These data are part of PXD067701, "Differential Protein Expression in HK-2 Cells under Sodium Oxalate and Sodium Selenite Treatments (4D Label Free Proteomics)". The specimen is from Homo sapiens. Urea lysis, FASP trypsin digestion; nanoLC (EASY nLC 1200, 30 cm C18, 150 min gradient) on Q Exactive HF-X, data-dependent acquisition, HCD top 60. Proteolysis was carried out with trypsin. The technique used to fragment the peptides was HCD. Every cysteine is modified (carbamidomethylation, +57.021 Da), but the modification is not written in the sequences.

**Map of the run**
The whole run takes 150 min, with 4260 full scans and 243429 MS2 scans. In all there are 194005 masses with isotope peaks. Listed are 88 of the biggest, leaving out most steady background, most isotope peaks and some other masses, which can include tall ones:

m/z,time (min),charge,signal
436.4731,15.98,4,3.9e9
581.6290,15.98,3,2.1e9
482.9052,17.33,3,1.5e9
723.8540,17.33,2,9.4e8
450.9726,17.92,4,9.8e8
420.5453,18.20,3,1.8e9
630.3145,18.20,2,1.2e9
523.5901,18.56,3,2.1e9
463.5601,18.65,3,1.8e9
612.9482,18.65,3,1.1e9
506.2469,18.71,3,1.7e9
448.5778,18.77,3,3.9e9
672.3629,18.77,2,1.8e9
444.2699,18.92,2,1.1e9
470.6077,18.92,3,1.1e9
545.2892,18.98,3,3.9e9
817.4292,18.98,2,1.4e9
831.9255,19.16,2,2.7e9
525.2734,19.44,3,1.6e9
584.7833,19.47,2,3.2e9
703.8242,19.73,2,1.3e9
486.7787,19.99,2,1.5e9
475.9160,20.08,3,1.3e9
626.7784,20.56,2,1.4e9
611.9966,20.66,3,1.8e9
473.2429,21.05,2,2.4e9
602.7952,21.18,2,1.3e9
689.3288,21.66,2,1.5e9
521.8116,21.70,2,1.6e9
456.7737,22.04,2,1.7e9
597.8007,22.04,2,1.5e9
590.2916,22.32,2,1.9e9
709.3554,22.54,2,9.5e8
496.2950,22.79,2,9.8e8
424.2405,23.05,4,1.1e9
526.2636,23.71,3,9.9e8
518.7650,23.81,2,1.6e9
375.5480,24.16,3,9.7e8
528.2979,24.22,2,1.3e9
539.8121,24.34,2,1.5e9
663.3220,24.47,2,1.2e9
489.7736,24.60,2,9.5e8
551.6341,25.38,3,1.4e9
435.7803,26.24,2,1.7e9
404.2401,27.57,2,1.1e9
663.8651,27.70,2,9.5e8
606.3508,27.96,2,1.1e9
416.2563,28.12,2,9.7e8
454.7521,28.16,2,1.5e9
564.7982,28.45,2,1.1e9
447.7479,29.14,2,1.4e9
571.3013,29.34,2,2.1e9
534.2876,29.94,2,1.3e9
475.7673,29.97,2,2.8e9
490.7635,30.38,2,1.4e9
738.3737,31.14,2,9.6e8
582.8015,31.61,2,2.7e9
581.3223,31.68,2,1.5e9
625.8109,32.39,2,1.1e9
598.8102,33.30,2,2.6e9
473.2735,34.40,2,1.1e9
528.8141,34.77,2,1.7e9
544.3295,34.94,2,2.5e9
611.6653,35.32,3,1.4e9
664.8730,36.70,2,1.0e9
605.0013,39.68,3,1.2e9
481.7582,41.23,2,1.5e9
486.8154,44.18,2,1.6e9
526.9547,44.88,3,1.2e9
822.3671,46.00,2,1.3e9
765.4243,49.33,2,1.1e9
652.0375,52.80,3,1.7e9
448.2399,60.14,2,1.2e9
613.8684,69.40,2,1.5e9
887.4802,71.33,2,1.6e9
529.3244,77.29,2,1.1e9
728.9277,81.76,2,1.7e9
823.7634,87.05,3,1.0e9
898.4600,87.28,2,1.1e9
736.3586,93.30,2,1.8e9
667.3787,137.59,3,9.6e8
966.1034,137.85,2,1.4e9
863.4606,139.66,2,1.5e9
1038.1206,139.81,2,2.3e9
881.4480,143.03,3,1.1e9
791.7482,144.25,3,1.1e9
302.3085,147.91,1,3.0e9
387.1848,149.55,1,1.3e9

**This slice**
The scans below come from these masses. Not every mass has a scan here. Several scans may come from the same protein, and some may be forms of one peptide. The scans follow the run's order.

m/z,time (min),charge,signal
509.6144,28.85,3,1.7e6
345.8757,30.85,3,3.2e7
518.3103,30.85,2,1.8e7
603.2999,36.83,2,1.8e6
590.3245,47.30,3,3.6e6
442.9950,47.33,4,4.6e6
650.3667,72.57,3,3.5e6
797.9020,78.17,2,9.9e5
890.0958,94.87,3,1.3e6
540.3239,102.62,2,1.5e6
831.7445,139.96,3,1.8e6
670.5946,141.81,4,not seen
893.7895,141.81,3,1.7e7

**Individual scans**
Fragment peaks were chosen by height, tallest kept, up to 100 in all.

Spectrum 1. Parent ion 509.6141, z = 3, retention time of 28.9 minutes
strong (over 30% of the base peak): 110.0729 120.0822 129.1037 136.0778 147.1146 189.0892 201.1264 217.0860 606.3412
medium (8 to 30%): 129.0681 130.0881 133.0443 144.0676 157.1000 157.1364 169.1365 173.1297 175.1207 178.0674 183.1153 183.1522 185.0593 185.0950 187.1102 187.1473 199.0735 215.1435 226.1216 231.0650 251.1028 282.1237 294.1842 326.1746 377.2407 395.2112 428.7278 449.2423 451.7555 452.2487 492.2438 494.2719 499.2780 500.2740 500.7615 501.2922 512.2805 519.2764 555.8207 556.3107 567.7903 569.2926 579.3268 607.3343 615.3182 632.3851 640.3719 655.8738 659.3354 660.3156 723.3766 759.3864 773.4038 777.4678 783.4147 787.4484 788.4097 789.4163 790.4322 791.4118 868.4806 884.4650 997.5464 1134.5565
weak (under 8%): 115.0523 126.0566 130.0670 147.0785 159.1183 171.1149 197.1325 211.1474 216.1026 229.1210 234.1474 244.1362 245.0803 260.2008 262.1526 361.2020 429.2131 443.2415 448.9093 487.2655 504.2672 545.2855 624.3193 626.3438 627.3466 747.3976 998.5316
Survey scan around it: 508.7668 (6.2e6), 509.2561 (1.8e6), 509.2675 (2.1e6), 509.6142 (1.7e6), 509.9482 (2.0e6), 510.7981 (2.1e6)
Best hit: DTVTLEDIKEHVK
Posterior probability: 99%
Also possible: none
Annotated peaks:
ion	m/z
y(1)	147.1146
y(4)	512.2805
y(5)	640.3719
y(6)++	377.2407
y(7)	868.4806
y(8)	997.5464
y(8)++	499.2780
y(9)++	555.8207
y(10)++	606.3412
y(11)++	655.8738
b(2)	217.0860
b(6)	659.3354
y(1)-H2O	129.1037
y(1)-NH3	130.0881
y(4)-H2O	494.2719
b(2)-H2O	199.0735
b(9)-NH3	998.5316
a(2)	189.0892
internal-KEH	395.2112
immonium H	110.0729

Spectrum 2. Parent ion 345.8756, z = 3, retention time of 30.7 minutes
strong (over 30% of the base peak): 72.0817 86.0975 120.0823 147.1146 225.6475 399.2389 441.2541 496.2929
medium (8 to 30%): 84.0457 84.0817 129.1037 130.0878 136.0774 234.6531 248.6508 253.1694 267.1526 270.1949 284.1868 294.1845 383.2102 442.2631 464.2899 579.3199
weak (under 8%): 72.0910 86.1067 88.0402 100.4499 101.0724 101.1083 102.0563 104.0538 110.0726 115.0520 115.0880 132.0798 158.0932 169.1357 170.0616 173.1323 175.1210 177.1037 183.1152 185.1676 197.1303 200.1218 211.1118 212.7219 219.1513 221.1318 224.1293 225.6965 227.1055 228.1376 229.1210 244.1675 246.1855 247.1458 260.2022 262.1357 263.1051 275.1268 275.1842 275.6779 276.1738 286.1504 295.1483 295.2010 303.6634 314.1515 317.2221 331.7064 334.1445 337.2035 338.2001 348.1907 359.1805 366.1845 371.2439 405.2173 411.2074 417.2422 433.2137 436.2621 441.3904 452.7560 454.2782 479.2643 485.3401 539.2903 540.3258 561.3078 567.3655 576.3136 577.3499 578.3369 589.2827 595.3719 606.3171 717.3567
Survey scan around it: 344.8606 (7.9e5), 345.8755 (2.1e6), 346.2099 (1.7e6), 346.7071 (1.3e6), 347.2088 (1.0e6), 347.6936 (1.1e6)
Best hit: NGKVPFFVK
Posterior probability: 85%
Also possible: none
Annotated peaks:
ion	m/z
y(1)	147.1146
y(2)	246.1855
y(3)++	197.1303
y(4)	540.3258
b(4)	399.2389
b(4)++	200.1218
b(5)	496.2929
b(5)++	248.6508
y(1)-H2O	129.1037
y(1)-NH3	130.0878
b(5)-NH3	479.2643
a(4)	371.2439
immonium V	72.0817
immonium K-NH3	84.0817
immonium K	101.1083
immonium F	120.0823

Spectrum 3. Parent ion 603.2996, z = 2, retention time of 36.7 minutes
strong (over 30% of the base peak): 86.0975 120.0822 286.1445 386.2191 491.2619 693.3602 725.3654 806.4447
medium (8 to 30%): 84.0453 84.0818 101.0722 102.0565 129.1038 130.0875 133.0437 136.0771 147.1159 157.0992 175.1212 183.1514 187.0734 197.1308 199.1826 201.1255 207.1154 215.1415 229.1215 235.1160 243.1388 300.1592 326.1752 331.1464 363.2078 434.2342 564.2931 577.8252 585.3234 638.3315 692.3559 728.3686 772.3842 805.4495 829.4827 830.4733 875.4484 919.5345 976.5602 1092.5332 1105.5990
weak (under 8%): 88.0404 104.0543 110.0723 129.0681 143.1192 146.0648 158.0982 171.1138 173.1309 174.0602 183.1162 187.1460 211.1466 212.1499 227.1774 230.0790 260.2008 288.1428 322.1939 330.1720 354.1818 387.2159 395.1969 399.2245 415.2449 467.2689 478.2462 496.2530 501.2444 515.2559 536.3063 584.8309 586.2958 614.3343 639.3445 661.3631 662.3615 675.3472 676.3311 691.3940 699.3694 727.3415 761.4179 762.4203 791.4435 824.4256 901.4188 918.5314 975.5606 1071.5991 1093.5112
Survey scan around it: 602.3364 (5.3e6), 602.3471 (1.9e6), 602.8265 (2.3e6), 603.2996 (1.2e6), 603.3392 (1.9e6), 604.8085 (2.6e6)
Best hit: IGCFNLDPNR
Posterior probability: 95%
Also possible: none
Annotated peaks:
ion	m/z
y(1)	175.1212
y(3)	386.2191
y(4)	501.2444
y(5)	614.3343
y(6)	728.3686
y(7)	875.4484
b(2)	171.1138
b(3)	331.1464
a(2)	143.1192
internal-LDP	326.1752
immonium L/I	86.0975
immonium D	88.0404
immonium F	120.0822
immonium C(cam)	133.0437

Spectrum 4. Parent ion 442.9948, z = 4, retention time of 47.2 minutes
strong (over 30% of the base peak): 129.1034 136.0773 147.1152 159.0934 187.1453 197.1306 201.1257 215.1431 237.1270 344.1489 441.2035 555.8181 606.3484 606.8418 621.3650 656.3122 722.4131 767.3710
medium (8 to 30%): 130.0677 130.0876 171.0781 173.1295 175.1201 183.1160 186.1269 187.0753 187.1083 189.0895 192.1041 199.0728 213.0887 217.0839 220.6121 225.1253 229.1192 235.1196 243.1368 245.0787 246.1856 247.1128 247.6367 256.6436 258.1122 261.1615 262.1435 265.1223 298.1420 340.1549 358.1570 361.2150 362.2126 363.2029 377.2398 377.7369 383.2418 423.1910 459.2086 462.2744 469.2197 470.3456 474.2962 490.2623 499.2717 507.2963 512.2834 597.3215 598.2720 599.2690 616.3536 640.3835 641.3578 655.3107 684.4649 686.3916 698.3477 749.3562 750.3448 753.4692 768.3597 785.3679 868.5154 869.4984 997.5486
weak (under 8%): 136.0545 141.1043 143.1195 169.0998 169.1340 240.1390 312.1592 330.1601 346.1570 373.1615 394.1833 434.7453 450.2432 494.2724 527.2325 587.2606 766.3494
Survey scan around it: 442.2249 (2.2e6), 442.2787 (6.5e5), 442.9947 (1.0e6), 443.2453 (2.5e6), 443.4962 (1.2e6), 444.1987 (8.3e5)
Against scan 1, the neutral mass is about 242.13 Da heavier. Shared peaks include that scan's y(1), y(4), y(5), y(6)++, y(8), y(8)++, y(9)++ and y(10)++. Shifted by that mass: scan 1's b(2) to 459.2086 (b(4) here).
Best hit: ELDTVTLEDIKEHVK
Posterior probability: 99%
Also possible: none
Annotated peaks:
ion	m/z
y(1)	147.1152
y(2)	246.1856
y(3)	383.2418
y(4)	512.2834
y(4)++	256.6436
y(5)	640.3835
y(6)	753.4692
y(6)++	377.2398
y(7)++	434.7453
y(8)	997.5486
y(8)++	499.2717
y(9)++	555.8181
y(10)++	606.3484
b(2)	243.1368
b(3)	358.1570
b(4)	459.2086
y(1)-H2O	129.1034
y(1)-NH3	130.0876
y(4)-H2O	494.2724
y(4)-H2O++	247.6367
y(8)-H2O++	490.2623
y(10)-H2O++	597.3215
b(2)-H2O	225.1253
b(3)-H2O	340.1549
b(4)-H2O	441.2035
a(2)	215.1431
a(3)	330.1601

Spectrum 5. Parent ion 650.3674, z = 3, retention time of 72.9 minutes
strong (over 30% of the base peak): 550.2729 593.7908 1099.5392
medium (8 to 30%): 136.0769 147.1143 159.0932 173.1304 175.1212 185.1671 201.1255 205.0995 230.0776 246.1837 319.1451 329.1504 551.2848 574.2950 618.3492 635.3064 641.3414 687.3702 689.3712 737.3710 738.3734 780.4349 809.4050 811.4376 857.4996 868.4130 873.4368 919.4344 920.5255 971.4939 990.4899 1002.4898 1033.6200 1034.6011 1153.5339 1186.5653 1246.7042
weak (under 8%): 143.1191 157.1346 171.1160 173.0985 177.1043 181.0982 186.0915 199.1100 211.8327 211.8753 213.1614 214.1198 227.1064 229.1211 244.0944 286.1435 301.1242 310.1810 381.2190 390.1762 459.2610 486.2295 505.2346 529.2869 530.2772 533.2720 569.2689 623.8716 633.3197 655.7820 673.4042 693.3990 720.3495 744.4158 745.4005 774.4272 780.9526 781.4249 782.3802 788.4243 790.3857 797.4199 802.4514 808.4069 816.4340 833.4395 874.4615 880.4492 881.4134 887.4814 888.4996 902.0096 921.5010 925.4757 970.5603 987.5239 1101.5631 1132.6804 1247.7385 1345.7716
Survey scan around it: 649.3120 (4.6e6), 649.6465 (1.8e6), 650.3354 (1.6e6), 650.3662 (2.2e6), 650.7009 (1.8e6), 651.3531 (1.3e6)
Best hit: FGNADVVNVLSSHHLIVK
Posterior probability: 99%
Also possible: none
Annotated peaks:
ion	m/z
y(1)	147.1143
y(2)	246.1837
y(8)	920.5255
y(9)	1033.6200
y(10)	1132.6804
y(11)	1246.7042
y(11)++	623.8716
y(12)	1345.7716
y(12)++	673.4042
y(14)++	780.4349
b(2)	205.0995
b(3)	319.1451
b(4)	390.1762
b(3)-H2O	301.1242
b(11)-NH3	1099.5392
b(12)-NH3	1186.5653
a(2)	177.1043
internal-ADV	286.1435

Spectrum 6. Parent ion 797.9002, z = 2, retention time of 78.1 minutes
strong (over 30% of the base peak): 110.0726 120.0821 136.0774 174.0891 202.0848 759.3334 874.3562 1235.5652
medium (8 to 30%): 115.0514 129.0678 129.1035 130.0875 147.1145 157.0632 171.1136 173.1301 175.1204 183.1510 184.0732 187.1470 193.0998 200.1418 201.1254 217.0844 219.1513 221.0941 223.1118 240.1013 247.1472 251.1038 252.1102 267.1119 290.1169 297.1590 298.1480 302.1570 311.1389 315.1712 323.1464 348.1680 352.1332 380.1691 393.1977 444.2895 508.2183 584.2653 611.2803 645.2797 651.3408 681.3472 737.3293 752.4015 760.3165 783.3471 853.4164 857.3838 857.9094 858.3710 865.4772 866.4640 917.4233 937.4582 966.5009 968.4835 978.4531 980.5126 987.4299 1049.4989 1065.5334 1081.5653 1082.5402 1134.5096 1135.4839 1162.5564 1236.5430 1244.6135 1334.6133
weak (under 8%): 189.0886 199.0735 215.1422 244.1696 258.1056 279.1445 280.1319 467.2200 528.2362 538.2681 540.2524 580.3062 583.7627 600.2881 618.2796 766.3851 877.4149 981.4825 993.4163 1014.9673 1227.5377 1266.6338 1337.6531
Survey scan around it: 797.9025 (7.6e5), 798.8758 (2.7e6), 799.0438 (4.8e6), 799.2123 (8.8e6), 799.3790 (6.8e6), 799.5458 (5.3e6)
Best hit: EQASNVLSDISEFR
Posterior probability: 90%
Also possible: none
Annotated peaks:
ion	m/z
y(1)	175.1204
y(4)	538.2681
y(5)	651.3408
y(6)	766.3851
y(7)	853.4164
y(8)	966.5009
y(11)	1266.6338
y(12)	1337.6531
b(2)	258.1056
y(10)-NH3	1162.5564
b(2)-H2O	240.1013
b(3)-H2O	311.1389
b(6)-H2O	611.2803
immonium F	120.0821

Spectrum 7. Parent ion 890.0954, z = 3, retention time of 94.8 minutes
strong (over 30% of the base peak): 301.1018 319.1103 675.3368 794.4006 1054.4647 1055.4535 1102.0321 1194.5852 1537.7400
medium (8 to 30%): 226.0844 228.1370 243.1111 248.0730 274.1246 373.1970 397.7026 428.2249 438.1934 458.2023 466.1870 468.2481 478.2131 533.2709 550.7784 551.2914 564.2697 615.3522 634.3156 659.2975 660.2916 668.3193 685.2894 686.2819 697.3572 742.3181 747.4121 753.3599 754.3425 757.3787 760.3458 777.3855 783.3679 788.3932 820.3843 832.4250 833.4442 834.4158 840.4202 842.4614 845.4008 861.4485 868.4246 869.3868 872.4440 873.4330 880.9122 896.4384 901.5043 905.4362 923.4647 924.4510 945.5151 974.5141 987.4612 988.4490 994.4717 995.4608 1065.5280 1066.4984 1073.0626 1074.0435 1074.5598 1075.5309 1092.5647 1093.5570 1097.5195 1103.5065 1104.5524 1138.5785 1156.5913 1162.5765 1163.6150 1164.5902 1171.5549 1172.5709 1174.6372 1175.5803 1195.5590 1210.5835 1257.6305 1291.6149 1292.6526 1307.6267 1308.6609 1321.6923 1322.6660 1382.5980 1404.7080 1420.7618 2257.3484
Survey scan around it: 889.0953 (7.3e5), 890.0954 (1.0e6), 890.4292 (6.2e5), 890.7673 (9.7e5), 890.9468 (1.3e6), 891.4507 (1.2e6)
Best hit: CSAFPLEQEADLIEAAEPGGPHSSR
Posterior probability: 90%
Also possible: none
Annotated peaks:
ion	m/z
y(7)	697.3572
y(8)	794.4006
y(8)++	397.7026
y(10)	994.4717
y(11)	1065.5280
y(11)++	533.2709
y(13)	1307.6267
y(17)++	868.4246
y(21)++	1102.0321
y(22)++	1175.5803
b(2)	248.0730
b(3)	319.1103
b(4)	466.1870
y(8)-NH3	777.3855
y(9)-H2O	905.4362
y(18)-H2O++	923.4647
y(19)-NH3++	988.4490
b(3)-H2O	301.1018
b(23)-NH3++	1195.5590
internal-PLEQ	468.2481

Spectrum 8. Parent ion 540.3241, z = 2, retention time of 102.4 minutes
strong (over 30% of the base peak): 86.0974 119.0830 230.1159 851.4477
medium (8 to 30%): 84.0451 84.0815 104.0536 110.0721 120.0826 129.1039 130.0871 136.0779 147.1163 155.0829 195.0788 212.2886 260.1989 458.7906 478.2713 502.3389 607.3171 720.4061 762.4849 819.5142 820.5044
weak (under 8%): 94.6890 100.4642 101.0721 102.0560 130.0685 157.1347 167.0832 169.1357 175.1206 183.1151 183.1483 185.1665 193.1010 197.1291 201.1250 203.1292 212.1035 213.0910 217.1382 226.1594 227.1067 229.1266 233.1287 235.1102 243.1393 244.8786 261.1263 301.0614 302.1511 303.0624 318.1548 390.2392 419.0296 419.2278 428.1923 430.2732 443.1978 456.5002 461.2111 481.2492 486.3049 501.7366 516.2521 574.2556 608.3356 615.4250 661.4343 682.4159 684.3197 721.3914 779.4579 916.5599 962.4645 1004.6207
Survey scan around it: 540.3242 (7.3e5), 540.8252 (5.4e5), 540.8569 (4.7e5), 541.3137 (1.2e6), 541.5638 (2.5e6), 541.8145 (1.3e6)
Best hit: YPGFLTILR
Posterior probability: 85%
Also possible: none
Annotated peaks:
ion	m/z
y(1)	175.1206
y(4)	502.3389
y(5)	615.4250
y(6)	762.4849
y(7)	819.5142
y(8)	916.5599
y(8)++	458.7906
b(2)	261.1263
a(2)	233.1287
internal-PGF	302.1511
immonium L/I	86.0974
immonium F	120.0826
immonium Y	136.0779

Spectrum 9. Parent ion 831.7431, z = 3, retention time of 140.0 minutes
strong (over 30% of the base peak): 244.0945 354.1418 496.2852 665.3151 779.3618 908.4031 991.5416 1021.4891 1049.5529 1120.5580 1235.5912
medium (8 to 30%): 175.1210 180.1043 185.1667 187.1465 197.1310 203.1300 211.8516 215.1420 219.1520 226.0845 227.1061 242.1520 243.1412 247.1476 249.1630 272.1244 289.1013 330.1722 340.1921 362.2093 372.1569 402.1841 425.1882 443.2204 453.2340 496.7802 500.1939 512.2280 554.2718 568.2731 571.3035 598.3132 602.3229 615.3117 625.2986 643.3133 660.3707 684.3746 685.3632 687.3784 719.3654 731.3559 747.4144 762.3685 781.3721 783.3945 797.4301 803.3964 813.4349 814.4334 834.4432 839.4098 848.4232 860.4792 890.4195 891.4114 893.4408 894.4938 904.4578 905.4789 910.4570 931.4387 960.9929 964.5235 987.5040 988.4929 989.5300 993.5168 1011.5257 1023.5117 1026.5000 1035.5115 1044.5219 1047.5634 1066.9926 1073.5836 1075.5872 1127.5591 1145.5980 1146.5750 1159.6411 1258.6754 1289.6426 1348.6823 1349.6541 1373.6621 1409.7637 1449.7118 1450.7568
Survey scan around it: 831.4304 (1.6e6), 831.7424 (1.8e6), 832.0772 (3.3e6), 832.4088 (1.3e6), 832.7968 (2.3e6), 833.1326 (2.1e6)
Best hit: ENQASICQLTLDVLENPDFMR
Posterior probability: 99%
Also possible: none
Annotated peaks:
ion	m/z
y(1)	175.1210
y(3)	453.2340
y(5)	665.3151
y(6)	779.3618
y(7)	908.4031
y(8)	1021.4891
y(9)	1120.5580
y(10)	1235.5912
y(11)	1348.6823
y(12)	1449.7118
b(2)	244.0945
b(3)	372.1569
b(6)	643.3133
b(12)	1373.6621
b(2)-H2O	226.0845
b(3)-H2O	354.1418
b(4)-H2O	425.1882
b(6)-H2O	625.2986
internal-TLD	330.1722
internal-ICQ	402.1841

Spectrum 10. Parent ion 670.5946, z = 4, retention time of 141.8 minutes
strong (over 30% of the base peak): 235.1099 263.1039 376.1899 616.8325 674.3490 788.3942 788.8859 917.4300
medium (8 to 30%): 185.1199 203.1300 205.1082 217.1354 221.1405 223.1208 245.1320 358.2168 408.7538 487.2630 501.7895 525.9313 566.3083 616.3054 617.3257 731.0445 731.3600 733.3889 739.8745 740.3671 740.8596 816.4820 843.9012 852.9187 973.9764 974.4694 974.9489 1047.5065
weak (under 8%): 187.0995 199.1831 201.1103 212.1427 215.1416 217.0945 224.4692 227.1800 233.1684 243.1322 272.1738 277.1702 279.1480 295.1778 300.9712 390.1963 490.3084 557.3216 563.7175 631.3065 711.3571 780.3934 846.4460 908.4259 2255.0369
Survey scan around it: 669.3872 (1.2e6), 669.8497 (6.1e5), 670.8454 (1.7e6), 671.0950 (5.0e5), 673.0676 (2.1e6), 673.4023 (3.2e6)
Best hit: DFLLPFLEEPMDTEADLQFRPR
Posterior probability: 99%
Also possible: none
Annotated peaks:
ion	m/z
y(2)	272.1738
y(6)	816.4820
y(6)++	408.7538
y(8)++	501.7895
y(9)++	566.3083
y(10)++	616.8325
y(11)++	674.3490
y(12)++	739.8745
y(13)++	788.3942
y(13)+++	525.9313
y(14)++	852.9187
y(15)++	917.4300
y(16)++	973.9764
y(17)++	1047.5065
b(2)	263.1039
b(3)	376.1899
b(6)	733.3889
y(12)-NH3++	731.3600
y(14)-H2O++	843.9012
y(15)-H2O++	908.4259
a(2)	235.1099
internal-PF-CO	217.1354
internal-PF	245.1320
internal-LPF	358.2168
internal-PFLE	487.2630
internal-PFLEE	616.3054
y(16)++ isotope	974.4694

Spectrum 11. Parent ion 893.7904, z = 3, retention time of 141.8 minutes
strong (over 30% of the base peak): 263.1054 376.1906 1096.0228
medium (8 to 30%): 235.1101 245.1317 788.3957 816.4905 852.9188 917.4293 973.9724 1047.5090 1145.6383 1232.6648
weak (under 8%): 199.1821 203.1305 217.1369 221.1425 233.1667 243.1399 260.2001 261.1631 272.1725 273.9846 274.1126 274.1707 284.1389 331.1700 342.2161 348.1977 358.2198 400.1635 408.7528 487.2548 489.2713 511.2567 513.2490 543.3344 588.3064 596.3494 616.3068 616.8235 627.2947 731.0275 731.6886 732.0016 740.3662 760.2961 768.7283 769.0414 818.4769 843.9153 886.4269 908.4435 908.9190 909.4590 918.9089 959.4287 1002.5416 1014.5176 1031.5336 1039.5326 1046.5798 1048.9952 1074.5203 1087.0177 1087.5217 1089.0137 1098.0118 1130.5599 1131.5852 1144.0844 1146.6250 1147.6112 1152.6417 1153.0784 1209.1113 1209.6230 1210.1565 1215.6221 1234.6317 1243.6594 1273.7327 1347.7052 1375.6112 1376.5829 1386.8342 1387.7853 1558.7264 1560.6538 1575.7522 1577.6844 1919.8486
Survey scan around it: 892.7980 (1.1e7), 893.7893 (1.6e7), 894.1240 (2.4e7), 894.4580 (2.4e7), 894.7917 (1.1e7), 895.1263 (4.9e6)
The same neutral mass as scan 10, at another charge and at about the same time. Shared peaks include scan 10's y(6), y(6)++, y(10)++, y(13)++, y(14)++, y(15)++, y(16)++ and y(17)++.
Best hit: DFLLPFLEEPMDTEADLQFRPR
Posterior probability: 99%
Also possible: none
Annotated peaks:
ion	m/z
y(2)	272.1725
y(6)	816.4905
y(6)++	408.7528
y(8)	1002.5416
y(9)	1131.5852
y(10)++	616.8235
y(13)	1575.7522
y(13)++	788.3957
y(14)++	852.9188
y(15)++	917.4293
y(16)++	973.9724
y(17)++	1047.5090
y(18)++	1096.0228
y(20)++	1209.1113
b(2)	263.1054
b(3)	376.1906
b(4)	489.2713
y(10)-NH3	1215.6221
y(13)-NH3	1558.7264
y(14)-H2O++	843.9153
y(15)-NH3++	908.9190
y(18)-H2O++	1087.0177
y(18)-NH3++	1087.5217
a(2)	235.1101
a(3)	348.1977
internal-FL-CO	233.1667
internal-PF	245.1317
internal-FL	261.1631
internal-PFLE	487.2548
y(20)++ isotope	1209.6230

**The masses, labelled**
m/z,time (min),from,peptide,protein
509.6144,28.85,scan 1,DTVTLEDIKEHVK,PSMD3
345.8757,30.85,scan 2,NGKVPFFVK,CRISPLD2
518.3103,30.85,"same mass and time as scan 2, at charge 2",NGKVPFFVK,CRISPLD2
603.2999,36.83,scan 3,IGCFNLDPNR,THOC2
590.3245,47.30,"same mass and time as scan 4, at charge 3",ELDTVTLEDIKEHVK,PSMD3
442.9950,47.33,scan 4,ELDTVTLEDIKEHVK,PSMD3
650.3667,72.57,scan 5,FGNADVVNVLSSHHLIVK,ANKLE2
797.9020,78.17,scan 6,EQASNVLSDISEFR,THOC2
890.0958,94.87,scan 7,CSAFPLEQEADLIEAAEPGGPHSSR,ANKLE2
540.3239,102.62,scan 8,YPGFLTILR,THOC2
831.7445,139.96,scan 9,ENQASICQLTLDVLENPDFMR,ANKLE2
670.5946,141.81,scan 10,DFLLPFLEEPMDTEADLQFRPR,PSMD3
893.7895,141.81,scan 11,DFLLPFLEEPMDTEADLQFRPR,PSMD3

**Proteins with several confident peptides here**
- Scans 1, 4, 10 and 11: 3 peptides of 26S proteasome non-ATPase regulatory subunit 3 (PSMD3, O43242). These scans cover residues 66-80 and 129-150 of its 534 residues.
- Scans 3, 6 and 8: 3 peptides of THO complex subunit 2 (THOC2, Q8NI27). These scans cover residues 64-77, 200-209 and 1067-1075 of its 1593 residues.
- Scans 5, 7 and 9: 3 peptides of Ankyrin repeat and LEM domain-containing protein 2 (ANKLE2, Q86XL3). These scans cover residues 361-381, 422-439 and 674-698 of its 938 residues.